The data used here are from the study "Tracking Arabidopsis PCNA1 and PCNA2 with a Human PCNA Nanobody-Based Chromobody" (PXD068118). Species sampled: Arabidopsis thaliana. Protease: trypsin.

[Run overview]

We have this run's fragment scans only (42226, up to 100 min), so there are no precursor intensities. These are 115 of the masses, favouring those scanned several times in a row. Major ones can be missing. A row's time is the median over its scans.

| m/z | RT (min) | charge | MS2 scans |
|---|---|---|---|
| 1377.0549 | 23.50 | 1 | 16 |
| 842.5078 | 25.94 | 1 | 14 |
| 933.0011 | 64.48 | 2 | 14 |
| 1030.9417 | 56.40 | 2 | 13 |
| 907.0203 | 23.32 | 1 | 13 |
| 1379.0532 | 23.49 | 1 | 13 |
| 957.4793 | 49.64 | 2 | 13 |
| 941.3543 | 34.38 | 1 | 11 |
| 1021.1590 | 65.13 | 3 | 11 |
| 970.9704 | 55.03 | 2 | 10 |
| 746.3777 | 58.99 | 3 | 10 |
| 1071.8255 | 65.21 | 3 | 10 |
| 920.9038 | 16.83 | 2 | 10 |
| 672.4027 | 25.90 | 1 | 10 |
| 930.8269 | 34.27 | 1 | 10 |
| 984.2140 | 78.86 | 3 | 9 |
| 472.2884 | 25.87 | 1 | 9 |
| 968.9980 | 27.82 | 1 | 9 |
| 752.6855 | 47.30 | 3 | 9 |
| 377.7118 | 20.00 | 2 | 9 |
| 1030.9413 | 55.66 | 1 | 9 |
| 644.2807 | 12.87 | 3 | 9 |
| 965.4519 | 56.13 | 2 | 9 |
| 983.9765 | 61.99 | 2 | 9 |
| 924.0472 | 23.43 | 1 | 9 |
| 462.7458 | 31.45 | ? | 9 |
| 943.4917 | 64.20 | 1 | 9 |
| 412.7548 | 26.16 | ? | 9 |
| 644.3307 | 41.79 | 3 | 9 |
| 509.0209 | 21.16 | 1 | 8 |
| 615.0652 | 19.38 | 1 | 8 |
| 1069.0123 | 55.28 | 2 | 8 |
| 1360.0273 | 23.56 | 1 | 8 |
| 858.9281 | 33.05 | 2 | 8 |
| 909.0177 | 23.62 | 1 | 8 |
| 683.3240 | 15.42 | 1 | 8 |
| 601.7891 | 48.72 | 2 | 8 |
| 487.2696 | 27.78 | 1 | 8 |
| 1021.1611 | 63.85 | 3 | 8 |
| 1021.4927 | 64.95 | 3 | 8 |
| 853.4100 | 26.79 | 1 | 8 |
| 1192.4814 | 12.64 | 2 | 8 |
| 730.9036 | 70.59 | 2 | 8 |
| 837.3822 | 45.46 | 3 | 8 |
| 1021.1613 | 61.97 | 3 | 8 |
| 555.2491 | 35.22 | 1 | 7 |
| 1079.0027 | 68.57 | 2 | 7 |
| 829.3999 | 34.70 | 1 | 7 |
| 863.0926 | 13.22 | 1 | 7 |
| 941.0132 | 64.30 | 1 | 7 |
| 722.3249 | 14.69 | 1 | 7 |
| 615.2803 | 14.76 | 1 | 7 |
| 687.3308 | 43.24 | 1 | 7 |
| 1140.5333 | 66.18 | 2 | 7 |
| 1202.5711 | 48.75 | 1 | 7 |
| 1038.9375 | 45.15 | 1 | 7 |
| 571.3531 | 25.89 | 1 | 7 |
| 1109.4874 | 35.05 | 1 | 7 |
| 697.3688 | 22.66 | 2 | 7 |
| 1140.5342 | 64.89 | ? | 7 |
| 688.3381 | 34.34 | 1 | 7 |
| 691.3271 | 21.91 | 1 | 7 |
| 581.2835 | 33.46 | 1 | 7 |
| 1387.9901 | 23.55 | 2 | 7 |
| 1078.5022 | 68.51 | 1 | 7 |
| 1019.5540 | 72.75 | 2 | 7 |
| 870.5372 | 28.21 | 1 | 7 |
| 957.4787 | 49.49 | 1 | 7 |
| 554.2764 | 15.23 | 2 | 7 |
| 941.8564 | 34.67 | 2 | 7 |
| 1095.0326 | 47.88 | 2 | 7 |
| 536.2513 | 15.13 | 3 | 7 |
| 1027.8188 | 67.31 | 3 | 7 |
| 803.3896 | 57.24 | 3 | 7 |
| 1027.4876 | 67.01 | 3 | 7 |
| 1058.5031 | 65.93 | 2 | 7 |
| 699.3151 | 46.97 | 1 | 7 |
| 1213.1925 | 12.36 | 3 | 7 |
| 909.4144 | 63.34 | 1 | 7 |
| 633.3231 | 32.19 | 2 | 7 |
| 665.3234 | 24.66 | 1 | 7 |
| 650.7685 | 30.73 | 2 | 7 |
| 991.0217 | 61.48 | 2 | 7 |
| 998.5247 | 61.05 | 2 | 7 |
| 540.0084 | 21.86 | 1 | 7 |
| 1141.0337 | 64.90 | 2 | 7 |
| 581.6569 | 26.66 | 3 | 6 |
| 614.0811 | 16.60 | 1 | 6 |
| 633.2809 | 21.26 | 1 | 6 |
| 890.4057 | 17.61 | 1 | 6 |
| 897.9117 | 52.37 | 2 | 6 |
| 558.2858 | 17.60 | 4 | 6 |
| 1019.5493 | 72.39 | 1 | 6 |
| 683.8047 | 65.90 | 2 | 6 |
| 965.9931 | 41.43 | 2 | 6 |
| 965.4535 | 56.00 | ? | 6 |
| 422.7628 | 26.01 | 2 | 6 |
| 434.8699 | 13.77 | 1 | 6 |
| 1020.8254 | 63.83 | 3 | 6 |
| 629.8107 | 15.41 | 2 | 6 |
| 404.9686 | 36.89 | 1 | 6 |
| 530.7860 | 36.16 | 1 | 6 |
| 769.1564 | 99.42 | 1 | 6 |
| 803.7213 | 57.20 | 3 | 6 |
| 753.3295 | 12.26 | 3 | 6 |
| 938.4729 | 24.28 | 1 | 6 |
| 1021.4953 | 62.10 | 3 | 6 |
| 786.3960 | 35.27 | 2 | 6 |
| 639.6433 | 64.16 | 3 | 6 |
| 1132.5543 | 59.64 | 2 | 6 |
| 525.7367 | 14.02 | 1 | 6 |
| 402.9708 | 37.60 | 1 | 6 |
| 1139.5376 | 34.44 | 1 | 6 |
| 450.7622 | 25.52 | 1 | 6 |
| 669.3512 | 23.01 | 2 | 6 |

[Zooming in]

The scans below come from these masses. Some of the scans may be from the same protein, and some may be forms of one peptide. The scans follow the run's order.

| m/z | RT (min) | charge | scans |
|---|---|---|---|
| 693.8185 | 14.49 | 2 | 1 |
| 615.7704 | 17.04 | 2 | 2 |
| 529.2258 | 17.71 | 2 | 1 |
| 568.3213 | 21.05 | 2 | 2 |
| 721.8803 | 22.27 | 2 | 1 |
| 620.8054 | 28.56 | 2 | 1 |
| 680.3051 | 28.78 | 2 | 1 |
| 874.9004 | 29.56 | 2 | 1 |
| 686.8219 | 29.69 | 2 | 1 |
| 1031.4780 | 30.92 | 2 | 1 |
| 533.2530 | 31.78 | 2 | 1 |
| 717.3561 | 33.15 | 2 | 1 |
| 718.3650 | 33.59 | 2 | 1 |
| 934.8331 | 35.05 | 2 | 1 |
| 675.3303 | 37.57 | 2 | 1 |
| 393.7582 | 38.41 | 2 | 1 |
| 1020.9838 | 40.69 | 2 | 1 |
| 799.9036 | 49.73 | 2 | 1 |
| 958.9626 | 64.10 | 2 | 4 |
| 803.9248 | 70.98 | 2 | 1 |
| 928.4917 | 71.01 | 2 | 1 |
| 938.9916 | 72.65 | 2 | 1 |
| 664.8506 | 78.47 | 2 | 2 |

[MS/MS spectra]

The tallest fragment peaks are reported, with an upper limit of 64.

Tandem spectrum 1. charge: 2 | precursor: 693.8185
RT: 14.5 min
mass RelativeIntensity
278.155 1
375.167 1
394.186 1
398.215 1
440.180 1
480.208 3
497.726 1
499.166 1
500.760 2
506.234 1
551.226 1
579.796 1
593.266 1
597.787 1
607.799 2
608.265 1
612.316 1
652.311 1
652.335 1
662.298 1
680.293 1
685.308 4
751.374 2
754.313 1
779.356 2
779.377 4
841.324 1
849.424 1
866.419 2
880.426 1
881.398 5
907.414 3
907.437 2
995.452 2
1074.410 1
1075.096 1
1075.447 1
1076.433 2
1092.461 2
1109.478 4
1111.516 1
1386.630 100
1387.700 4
Peaks accounted for: 278.155 y2, 480.208 y4, 608.265 y5, 881.398 y8, 506.234 b4, 593.266 b5, 680.293 b6, 779.377 b7, 907.437 b8, 497.726 b9++, 1109.478 b10, 375.167 y3-H2O, 662.298 b6-H2O, 1092.461 b10-NH3, 751.374 a7, 685.308 prec-NH3++, 1386.630 prec
Candidates:
* RFSDSSVQSDMK (secure)
From: Heat shock 70 kDa protein 1 (HSP70-1, P22953)

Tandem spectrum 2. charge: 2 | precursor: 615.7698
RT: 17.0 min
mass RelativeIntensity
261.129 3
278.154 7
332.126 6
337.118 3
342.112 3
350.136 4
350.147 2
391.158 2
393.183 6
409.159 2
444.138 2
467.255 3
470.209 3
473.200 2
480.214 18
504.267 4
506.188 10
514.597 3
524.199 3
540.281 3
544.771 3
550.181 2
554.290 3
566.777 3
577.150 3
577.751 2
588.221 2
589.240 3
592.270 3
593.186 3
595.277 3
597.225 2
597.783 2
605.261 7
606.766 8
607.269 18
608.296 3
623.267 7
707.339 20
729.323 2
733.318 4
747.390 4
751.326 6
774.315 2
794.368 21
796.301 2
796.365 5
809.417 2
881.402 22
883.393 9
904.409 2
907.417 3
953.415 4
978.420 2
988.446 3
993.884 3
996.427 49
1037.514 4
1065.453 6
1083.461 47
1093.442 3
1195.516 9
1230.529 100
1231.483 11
Compared with scan 1, the neutral mass is about 156.10 Da lighter. Shared peaks include that scan's y2, y4 and y8. Moved by the same mass: that scan's b4 to 350.136 (b3 here), b6 to 524.199 (b5 here), b7 to 623.267 (b6 here), b8 to 751.326 (b7 here).
Peaks accounted for: 278.154 y2, 393.183 y3, 480.214 y4, 707.339 y6, 794.368 y7, 881.402 y8, 996.427 y9, 1083.461 y10, 350.136 b3, 524.199 b5, 623.267 b6, 751.326 b7, 261.129 y2-NH3, 978.420 y9-H2O, 1065.453 y10-H2O, 332.126 b3-H2O, 506.188 b5-H2O, 605.261 b6-H2O, 733.318 b7-H2O, 606.766 prec-H2O++, 1230.529 prec
Candidates:
* FSDSSVQSDMK (secure)
From: Heat shock 70 kDa protein 1 (HSP70-1, P22953)

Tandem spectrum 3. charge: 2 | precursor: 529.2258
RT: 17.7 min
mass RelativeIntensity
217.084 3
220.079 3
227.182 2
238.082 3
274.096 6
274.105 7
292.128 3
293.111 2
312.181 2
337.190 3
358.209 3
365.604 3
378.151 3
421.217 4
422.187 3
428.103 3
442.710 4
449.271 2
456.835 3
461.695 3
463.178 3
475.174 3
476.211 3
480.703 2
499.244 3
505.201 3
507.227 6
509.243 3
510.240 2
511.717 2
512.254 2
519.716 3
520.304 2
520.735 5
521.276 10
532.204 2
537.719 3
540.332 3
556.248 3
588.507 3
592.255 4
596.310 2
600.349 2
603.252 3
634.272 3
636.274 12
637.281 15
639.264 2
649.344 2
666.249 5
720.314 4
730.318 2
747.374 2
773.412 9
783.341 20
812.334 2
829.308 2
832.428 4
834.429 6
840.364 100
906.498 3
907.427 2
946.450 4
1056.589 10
Peaks accounted for: no ion series assigned
Candidates: no peptide assigned

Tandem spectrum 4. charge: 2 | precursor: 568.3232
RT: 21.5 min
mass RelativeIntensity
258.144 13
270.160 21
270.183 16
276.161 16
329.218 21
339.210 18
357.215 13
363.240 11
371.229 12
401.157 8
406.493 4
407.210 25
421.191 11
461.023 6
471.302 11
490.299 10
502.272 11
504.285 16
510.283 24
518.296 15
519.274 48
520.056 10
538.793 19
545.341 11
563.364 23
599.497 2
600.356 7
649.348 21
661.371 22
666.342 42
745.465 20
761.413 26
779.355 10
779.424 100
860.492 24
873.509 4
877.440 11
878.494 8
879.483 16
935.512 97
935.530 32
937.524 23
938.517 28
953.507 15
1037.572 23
Peaks accounted for: 519.274 y4, 666.342 y5, 779.424 y6, 878.494 y7, 935.512 y8, 258.144 b3, 357.215 b4, 745.465 b7, 860.492 b8, 761.413 y6-H2O, 329.218 a4, 371.229 TGVI internal
Candidates:
* VTGVIFKDEK (secure)
From: Protein HOTHEAD (HTH, Q9S746)

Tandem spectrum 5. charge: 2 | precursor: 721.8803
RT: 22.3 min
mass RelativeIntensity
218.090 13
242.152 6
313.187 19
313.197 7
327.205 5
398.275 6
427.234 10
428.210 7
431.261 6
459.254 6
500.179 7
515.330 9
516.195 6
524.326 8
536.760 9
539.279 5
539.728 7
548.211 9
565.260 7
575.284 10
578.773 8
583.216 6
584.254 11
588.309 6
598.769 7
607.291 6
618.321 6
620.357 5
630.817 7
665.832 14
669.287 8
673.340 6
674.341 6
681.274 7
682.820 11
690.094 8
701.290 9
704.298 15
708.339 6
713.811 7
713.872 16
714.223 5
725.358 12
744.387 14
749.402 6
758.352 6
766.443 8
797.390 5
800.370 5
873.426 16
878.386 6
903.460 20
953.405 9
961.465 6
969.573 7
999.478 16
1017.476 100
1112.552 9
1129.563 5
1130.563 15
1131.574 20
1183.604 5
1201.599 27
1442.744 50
Peaks accounted for: 673.340 y6, 744.387 y7, 873.426 y8, 1017.476 y10, 1130.563 y11, 1201.599 y12, 242.152 b2, 313.187 b3, 1112.552 b11, 427.234 y4-H2O, 428.210 y4-NH3, 999.478 y10-H2O, 1183.604 y12-H2O, 1442.744 prec, 1131.574 y11 M+1
Candidates:
* IQAIGSEAEVNPSK (secure)
From: folate gamma-glutamyl hydrolase (AT9943_LOCUS5850, A0A7G2E3Y8)

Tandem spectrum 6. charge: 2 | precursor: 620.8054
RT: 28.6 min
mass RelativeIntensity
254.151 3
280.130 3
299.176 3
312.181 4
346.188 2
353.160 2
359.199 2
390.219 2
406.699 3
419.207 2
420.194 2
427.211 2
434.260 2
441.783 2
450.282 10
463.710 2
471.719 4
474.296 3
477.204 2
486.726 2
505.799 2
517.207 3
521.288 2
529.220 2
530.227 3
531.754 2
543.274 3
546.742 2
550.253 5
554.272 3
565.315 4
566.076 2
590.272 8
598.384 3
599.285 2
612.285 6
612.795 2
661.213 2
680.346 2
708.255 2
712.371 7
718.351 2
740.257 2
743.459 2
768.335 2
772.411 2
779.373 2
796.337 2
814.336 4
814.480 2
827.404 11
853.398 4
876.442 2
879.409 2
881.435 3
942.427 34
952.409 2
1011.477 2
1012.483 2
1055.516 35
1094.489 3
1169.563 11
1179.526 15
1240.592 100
Peaks accounted for: 450.282 y3, 565.315 y4, 712.371 y5, 827.404 y6, 942.427 y7, 471.719 y7++, 1055.516 y8, 1169.563 y9, 299.176 b3, 529.220 b5, 1094.489 b9, 612.285 prec-NH3++, 1240.592 prec
Candidates:
* ANLN(deam)DFDRFK (secure)
From: Large ribosomal subunit protein eL14y (RPL14B, Q9T043)

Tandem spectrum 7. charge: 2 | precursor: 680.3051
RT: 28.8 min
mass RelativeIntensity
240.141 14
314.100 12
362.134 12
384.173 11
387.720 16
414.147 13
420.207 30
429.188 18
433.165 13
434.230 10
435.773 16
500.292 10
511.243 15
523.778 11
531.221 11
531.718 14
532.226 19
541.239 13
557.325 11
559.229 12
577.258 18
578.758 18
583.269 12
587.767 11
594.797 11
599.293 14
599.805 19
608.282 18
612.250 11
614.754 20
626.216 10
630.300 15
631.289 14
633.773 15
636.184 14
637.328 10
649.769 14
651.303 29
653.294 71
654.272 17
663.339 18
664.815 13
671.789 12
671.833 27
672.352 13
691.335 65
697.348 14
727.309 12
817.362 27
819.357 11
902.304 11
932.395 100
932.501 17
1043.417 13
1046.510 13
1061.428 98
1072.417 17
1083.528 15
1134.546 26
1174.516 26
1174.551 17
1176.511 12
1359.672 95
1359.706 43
Peaks accounted for: 420.207 y3, 583.269 y4, 817.362 y6, 932.395 y7, 1061.428 y8, 531.221 y8++, 1174.516 y9, 587.767 y9++, 1043.417 y8-H2O, 578.758 y9-H2O++, 671.789 prec-NH3++, 531.718 y8++ M+1
Candidates:
* NALEN(deam)YAYNMR (secure)
From: Heat shock 70 kDa protein 1 (HSP70-1, P22953) (or a close relative)

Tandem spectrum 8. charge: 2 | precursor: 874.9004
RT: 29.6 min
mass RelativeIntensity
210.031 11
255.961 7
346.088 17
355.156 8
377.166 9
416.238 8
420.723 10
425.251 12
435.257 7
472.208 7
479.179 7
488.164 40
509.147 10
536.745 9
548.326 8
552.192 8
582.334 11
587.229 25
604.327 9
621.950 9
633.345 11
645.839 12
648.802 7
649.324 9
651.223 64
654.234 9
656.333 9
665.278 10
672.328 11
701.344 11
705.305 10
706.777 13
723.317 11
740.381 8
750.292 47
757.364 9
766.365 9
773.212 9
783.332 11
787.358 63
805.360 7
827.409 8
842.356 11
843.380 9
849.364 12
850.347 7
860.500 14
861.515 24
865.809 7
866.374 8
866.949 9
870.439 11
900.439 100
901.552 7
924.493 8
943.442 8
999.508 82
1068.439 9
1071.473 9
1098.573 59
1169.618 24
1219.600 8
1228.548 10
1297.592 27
Peaks accounted for: 672.328 y6, 787.358 y7, 900.439 y8, 999.508 y9, 1098.573 y10, 1169.618 y11, 509.147 b4, 651.223 b6, 750.292 b7, 849.364 b8, 346.088 DDN(deam) internal
Candidates:
* YDDN(deam)AAVVIDQEGNPK (probable)
From: Large ribosomal subunit protein uL14c (rpl14, P56792)

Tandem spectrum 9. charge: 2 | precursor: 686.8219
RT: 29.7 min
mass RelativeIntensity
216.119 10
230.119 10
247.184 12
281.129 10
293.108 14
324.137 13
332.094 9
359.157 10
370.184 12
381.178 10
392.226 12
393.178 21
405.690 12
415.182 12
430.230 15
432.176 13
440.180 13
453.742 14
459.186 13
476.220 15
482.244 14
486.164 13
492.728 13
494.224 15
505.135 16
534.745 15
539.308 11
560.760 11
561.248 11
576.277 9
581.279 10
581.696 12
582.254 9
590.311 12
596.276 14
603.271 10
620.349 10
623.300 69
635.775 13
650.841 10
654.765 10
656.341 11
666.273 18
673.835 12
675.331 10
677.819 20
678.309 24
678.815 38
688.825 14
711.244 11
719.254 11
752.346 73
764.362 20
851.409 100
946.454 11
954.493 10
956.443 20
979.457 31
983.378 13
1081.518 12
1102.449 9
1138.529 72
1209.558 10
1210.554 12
Peaks accounted for: 623.300 y5, 752.346 y6, 851.409 y7, 1081.518 y9, 1138.529 y10, 1209.558 y11, 393.178 b4, 560.760 y10-H2O++, 561.248 y10-NH3++, 596.276 y11-H2O++, 603.271 b6-H2O, 677.819 prec-H2O++, 678.309 prec-NH3++, 359.157 AGTE internal, 678.815 prec-NH3++ M+1, 1210.554 y11 M+1
Candidates:
* YAGTEVEFN(deam)DVK (probable)
From: 20 kDa chaperonin, chloroplastic (CPN20, O65282)

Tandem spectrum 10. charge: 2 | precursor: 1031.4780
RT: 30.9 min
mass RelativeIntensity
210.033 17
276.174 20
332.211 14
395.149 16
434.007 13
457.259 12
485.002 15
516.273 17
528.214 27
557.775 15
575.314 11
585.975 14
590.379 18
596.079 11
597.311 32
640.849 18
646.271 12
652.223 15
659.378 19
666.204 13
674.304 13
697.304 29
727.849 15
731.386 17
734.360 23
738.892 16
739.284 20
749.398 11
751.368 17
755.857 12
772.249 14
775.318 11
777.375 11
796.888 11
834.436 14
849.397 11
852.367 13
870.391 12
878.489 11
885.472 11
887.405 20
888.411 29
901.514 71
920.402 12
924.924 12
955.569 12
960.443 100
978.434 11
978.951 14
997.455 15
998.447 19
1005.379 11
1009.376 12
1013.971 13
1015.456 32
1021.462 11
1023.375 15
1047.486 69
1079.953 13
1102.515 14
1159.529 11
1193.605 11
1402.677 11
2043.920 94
Peaks accounted for: 734.360 y6, 960.443 y8, 1047.486 y9, 1402.677 y12, 924.924 y16++, 887.405 b8, 1015.456 b9, 1102.515 b10, 870.391 b8-NH3, 997.455 b9-H2O, 998.447 b9-NH3
Candidates:
* NVESTENLQSPESANWTR (probable)
From: Large ribosomal subunit protein uL1c (AN1_LOCUS10774, A0A654F199)

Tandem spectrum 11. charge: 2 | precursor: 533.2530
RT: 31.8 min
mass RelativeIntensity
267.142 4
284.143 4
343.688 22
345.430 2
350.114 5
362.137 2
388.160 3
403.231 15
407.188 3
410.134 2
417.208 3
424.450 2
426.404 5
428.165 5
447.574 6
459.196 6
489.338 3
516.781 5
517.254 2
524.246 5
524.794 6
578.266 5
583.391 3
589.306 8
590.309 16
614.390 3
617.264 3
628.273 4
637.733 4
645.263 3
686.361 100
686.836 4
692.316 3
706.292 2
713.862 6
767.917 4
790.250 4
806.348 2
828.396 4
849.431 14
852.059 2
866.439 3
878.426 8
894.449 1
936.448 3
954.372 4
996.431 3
Peaks accounted for: 403.231 y3, 589.306 y4, 686.361 y5, 343.688 y5++, 849.431 y6, 936.448 y7, 362.137 b3-H2O, 459.196 b4-H2O, 645.263 b5-H2O, 524.246 prec-H2O++
Candidates:
* ESYPWVER (secure)
From: Protein HOTHEAD (HTH, Q9S746)

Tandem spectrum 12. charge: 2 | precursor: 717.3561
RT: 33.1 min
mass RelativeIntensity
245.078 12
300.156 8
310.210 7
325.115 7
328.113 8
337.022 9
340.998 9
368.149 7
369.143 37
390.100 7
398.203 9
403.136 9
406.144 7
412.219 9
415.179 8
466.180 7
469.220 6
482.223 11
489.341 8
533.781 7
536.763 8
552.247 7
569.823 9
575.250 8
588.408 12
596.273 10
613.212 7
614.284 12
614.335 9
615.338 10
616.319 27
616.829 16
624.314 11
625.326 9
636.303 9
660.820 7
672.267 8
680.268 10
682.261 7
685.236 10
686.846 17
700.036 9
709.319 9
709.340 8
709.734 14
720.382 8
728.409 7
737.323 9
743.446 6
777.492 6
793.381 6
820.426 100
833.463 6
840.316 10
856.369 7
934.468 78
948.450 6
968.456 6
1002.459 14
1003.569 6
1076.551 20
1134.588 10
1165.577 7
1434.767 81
Peaks accounted for: 624.314 y5, 820.426 y7, 934.468 y8, 1134.588 y10, 616.319 y11++, 614.284 b6, 369.143 b4-H2O, 482.223 b5-H2O, 596.273 b6-H2O, 793.381 b8-NH3, 398.203 NPVS internal, 412.219 PSIN internal
Candidates:
* DSPSINPVSYAQR (probable)
From: Large ribosomal subunit protein uL1c (AN1_LOCUS10774, A0A654F199)

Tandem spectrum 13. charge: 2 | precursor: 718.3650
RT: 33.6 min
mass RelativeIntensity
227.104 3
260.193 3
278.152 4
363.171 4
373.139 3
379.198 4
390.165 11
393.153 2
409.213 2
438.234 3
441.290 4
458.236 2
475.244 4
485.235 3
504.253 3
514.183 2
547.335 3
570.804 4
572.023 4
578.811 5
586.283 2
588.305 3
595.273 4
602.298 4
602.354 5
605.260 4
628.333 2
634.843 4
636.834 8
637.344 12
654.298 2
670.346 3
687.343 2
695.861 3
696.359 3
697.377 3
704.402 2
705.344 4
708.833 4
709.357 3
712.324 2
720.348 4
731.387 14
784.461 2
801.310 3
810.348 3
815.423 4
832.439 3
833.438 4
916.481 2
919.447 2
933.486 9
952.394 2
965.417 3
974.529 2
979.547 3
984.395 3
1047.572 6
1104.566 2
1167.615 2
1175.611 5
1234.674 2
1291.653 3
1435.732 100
Peaks accounted for: 260.193 y2, 602.354 y6, 731.387 y7, 832.439 y8, 933.486 y9, 1175.611 y11, 588.305 y11++, 636.834 y12++, 390.165 b3, 705.344 b6, 458.236 y9-H2O++, 485.235 b4-H2O, 586.283 b5-H2O, 709.357 prec-H2O++, 1435.732 prec
Candidates:
* YPELTTEGSPTIK (secure)
From: Type III polyketide synthase A (PKSA, O23674)

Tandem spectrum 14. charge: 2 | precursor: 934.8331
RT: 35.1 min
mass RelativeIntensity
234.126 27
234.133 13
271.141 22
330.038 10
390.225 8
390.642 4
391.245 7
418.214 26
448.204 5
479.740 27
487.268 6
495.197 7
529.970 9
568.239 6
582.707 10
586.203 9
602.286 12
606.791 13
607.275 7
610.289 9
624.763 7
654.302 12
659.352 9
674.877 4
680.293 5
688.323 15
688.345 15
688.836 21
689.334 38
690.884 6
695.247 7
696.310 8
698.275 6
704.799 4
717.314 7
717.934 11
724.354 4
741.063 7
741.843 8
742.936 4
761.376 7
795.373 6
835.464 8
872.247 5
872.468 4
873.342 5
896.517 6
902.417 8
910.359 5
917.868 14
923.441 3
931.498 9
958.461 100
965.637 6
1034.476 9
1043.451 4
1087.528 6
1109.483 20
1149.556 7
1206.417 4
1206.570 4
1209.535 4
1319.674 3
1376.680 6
Peaks accounted for: no ion series assigned
Candidates: unidentified

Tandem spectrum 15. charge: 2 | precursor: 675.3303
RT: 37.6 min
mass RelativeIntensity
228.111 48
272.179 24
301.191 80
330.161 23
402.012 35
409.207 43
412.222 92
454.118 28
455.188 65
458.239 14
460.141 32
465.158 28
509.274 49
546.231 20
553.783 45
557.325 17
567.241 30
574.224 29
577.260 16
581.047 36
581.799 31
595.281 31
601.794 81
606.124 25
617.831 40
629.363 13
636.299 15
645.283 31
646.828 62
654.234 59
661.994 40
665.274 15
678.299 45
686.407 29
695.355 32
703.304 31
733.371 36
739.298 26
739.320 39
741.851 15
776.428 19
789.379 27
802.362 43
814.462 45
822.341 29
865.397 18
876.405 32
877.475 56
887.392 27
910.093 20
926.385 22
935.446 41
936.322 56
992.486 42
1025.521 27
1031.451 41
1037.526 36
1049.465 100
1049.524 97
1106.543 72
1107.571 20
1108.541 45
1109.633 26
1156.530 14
Peaks accounted for: 629.363 y6, 776.428 y7, 877.475 y8, 1049.524 y10, 1106.543 y11, 553.783 y11++, 574.224 b6, 822.341 b8, 1049.465 b10, 412.222 y4-NH3, 1031.451 b10-H2O, 546.231 a6
Candidates:
* GWGGN(deam)TFTVQPGK (secure)
From: At4g22010 (SKS4, O65449)

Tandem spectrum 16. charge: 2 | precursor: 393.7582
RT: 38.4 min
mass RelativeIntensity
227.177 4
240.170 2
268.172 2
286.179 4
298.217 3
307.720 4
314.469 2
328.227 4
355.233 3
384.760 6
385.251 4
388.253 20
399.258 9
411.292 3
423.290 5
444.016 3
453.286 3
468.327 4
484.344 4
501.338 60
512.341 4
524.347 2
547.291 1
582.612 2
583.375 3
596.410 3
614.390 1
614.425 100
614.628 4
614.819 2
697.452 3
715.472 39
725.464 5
Peaks accounted for: 388.253 y4, 501.338 y5, 614.425 y6, 307.720 y6++, 715.472 y7, 286.179 b3, 399.258 b4, 583.375 b6, 697.452 y7-H2O, 384.760 prec-H2O++, 385.251 prec-NH3++, 227.177 LL internal, 355.233 LALG internal
Candidates:
* ATLLALGK (probable)
From: Type III polyketide synthase A (PKSA, O23674) (or a close relative)

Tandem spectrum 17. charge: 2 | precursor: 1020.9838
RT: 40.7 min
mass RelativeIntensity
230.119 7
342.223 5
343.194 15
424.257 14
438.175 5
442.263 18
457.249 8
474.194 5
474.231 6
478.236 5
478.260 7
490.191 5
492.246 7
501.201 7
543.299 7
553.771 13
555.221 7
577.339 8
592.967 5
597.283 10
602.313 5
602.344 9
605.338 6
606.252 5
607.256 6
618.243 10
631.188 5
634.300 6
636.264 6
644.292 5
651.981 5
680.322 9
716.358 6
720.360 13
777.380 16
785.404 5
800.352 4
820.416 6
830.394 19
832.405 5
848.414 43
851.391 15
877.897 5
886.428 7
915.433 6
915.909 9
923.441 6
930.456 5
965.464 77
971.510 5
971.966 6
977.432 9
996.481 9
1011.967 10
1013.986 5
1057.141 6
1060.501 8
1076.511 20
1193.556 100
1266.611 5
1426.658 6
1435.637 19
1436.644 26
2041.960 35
Peaks accounted for: 965.464 y8, 1193.556 y10, 597.283 y10++, 1436.644 y13, 800.352 y14++, 442.263 b4, 605.338 b5, 720.360 b6, 777.380 b7, 848.414 b8, 1076.511 b10, 851.391 y7-NH3, 424.257 b4-H2O, 830.394 b8-H2O, 820.416 a8, 1011.967 prec-H2O++, 343.194 LQT internal
Candidates:
* VLQTYN(deam)GAPMPSTEQTFR (probable)
From: Polyadenylate-binding protein RBP45A (RBP45A, Q9FPJ8)

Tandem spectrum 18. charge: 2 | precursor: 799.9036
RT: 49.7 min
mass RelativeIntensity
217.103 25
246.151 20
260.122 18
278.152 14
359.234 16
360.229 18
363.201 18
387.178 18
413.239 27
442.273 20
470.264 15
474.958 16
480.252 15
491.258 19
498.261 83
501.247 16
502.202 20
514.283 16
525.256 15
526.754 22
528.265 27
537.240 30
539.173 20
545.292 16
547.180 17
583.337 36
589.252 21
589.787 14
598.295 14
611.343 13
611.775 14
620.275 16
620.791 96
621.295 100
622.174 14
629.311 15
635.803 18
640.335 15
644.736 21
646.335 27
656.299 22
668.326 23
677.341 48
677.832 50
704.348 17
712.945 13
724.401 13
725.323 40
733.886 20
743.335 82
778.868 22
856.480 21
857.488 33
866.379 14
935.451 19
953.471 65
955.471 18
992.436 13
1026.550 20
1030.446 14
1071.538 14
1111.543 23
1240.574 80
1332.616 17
Peaks accounted for: 359.234 y3, 545.292 y5, 646.335 y6, 856.480 y8, 656.299 b6, 743.335 b7, 953.471 b9, 1111.543 b11, 1240.574 b12, 620.791 b12++, 677.341 b13++, 733.886 b14++, 470.264 y4-H2O, 528.265 y5-NH3, 629.311 y6-NH3, 725.323 b7-H2O, 935.451 b9-H2O, 668.326 b13-H2O++, 413.239 GEIL internal, 498.261 PITGE internal, 611.343 PITGEI internal, 621.295 b12++ M+1
Candidates:
* STSQH(ox)VSPITGEILN (favoured)
From: Small ribosomal subunit protein bS16cy (RPS16-1, O65686), if the peptide is right

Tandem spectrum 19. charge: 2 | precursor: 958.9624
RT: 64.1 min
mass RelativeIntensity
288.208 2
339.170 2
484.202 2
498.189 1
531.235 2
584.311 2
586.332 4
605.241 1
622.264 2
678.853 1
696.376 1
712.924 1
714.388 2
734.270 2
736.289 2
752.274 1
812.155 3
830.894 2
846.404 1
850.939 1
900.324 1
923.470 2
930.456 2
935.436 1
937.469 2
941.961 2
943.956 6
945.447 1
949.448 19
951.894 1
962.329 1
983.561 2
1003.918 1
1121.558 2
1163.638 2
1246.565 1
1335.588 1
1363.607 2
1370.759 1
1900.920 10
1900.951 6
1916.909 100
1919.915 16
Peaks accounted for: no ion series assigned
Candidates: unassigned

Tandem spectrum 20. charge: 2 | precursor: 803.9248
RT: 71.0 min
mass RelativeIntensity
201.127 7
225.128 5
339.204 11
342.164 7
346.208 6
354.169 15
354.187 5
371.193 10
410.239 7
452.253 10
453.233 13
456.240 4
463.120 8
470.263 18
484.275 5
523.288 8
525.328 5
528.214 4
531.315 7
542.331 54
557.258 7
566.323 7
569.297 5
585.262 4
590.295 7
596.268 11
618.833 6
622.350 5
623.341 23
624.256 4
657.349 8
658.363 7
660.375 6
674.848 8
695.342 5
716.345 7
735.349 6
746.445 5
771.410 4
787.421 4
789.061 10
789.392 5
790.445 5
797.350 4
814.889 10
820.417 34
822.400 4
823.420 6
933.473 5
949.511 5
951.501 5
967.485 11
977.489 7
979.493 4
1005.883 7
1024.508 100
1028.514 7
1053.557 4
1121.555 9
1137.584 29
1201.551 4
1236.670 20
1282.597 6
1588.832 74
Peaks accounted for: 542.331 y5, 657.349 y6, 820.417 y7, 967.485 y8, 1024.508 y9, 1137.584 y10, 569.297 y10++, 1236.670 y11, 618.833 y11++, 371.193 b3, 470.263 b4, 787.421 b7, 674.848 y12-NH3++, 354.169 b3-NH3, 452.253 b4-H2O, 453.233 b4-NH3, 566.323 b5-NH3, 622.350 b6-H2O, 623.341 b6-NH3, 933.473 b8-NH3, 339.204 PLQ internal
Candidates:
* QIEVLGFYDPLQGK (secure)
From: Small ribosomal subunit protein bS16cy (RPS16-1, O65686)

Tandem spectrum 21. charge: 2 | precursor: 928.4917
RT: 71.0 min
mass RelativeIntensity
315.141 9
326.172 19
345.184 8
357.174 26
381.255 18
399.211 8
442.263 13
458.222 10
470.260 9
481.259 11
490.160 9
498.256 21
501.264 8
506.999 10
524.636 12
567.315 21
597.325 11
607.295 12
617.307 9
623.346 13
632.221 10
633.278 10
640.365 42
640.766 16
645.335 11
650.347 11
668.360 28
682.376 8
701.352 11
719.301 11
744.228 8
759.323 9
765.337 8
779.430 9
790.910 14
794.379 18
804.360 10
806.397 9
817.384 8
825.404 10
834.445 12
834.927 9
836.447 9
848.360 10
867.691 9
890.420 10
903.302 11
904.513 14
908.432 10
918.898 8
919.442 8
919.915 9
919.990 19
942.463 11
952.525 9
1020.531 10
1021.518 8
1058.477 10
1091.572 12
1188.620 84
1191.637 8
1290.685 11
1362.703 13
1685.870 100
Peaks accounted for: 794.379 y6, 1020.531 y8, 1091.572 y9, 1188.620 y10, 645.335 y11++, 1685.870 y15, 381.255 b4, 567.315 b6, 668.360 b7, 836.447 b9, 890.420 y7-NH3, 834.445 y15-H2O++, 834.927 y15-NH3++, 650.347 b7-H2O, 640.365 a7, 919.990 prec-NH3++, 326.172 PLD internal, 357.174 LEN internal, 470.260 LLEN internal, 498.256 PLDAT internal
Candidates:
* GLPLDATPALLENEFQK (probable)
From: Nuclear transport factor 2 (NTF2) family protein with RNA binding (RRM-RBD-RNP motifs) domain-containing protein (At3g25150, F4J8X6)

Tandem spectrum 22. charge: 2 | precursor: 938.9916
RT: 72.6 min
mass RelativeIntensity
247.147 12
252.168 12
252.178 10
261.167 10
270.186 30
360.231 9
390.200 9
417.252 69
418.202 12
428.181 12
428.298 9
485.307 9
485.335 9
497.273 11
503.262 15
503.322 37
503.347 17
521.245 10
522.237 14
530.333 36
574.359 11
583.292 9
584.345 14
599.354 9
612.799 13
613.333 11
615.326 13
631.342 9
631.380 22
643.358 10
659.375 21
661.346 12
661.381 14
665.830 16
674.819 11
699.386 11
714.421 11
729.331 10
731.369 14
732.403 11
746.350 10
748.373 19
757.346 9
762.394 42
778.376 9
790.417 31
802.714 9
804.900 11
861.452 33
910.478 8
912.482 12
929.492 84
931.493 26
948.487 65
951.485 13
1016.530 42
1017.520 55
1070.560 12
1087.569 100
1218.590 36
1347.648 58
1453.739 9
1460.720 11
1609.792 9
Peaks accounted for: 503.322 y5, 574.359 y6, 929.492 y9, 1016.530 y10, 1087.569 y11, 1218.590 y12, 1347.648 y13, 1460.720 y14, 910.478 y17++, 270.186 b3, 417.252 b4, 530.333 b5, 659.375 b6, 790.417 b7, 861.452 b8, 948.487 b9, 485.307 y5-H2O, 912.482 y9-NH3, 252.168 b3-H2O, 631.380 a6, 360.231 LVF internal, 390.200 FIE internal, 521.245 FIEM internal
Candidates:
* GLVFIEMASPEEAATALK (secure)
From: hypothetical protein (AN1_LOCUS17500, A0A654FMW9)

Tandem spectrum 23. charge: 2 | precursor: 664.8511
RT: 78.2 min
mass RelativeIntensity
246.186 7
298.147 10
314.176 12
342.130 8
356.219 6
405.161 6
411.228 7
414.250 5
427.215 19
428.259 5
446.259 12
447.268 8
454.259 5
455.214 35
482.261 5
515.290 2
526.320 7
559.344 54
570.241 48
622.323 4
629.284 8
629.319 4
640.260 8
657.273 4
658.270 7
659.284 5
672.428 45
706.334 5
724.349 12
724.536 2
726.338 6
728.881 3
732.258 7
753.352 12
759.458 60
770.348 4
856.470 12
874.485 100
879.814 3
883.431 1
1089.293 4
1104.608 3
Peaks accounted for: no ion series assigned
Candidates: no peptide assigned

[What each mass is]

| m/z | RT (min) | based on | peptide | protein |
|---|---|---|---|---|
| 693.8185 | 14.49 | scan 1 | RFSDSSVQSDMK | HSP70-1 |
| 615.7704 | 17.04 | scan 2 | FSDSSVQSDMK | HSP70-1 |
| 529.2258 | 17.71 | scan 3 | unassigned | - |
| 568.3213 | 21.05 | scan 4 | VTGVIFKDEK | HTH |
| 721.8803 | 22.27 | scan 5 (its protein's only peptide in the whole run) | IQAIGSEAEVNPSK | folate gamma-glutamyl hydrolase (A0A7G2E3Y8) (rests on one peptide) |
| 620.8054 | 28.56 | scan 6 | ANLN(deam)DFDRFK | RPL14B |
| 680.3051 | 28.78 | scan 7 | NALEN(deam)YAYNMR | HSP70-1 (or a close relative) |
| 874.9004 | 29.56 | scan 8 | YDDN(deam)AAVVIDQEGNPK | rpl14 |
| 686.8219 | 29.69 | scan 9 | YAGTEVEFN(deam)DVK | CPN20 |
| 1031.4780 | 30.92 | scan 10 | NVESTENLQSPESANWTR | Large ribosomal subunit protein uL1c (A0A654F199) |
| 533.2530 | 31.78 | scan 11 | ESYPWVER | HTH |
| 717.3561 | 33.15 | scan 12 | DSPSINPVSYAQR | Large ribosomal subunit protein uL1c (A0A654F199) |
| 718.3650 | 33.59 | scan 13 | YPELTTEGSPTIK | PKSA |
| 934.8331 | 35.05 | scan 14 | unassigned | - |
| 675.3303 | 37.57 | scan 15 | GWGGN(deam)TFTVQPGK | SKS4 |
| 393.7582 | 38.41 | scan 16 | ATLLALGK | PKSA (or a close relative) |
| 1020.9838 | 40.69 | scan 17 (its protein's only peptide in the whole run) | VLQTYN(deam)GAPMPSTEQTFR | RBP45A (rests on one peptide) |
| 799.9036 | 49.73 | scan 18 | STSQH(ox)VSPITGEILN (uncertain) | RPS16-1, if the peptide is right |
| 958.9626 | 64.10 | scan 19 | unassigned | - |
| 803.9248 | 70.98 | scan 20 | QIEVLGFYDPLQGK | RPS16-1 |
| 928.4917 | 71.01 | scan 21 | GLPLDATPALLENEFQK | Nuclear transport factor 2 (NTF2) family protein with RNA binding (RRM-RBD-RNP motifs) domain-containing protein (F4J8X6) |
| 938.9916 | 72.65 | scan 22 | GLVFIEMASPEEAATALK | hypothetical protein (A0A654FMW9) |
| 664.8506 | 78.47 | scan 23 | unassigned | - |

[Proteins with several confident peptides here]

- Scans 1, 2 and 7: 3 peptides of Heat shock 70 kDa protein 1 (HSP70-1, P22953). These scans cover residues 80-91 and 546-556 of its 651 residues. 1 of the peptides could also come from a close relative.
- Scans 4 and 11: 2 peptides of Protein HOTHEAD (HTH, Q9S746). These scans cover residues 169-176 and 264-273 of its 594 residues.
- Scans 10 and 12: 2 peptides of Large ribosomal subunit protein uL1c (AN1_LOCUS10774, A0A654F199). These scans cover residues 83-100 and 108-120 of its 417 residues.
- Scans 13 and 16: 2 peptides of Type III polyketide synthase A (PKSA, O23674). These scans cover residues 26-33 and 88-100 of its 395 residues. 1 of the peptides could also come from a close relative.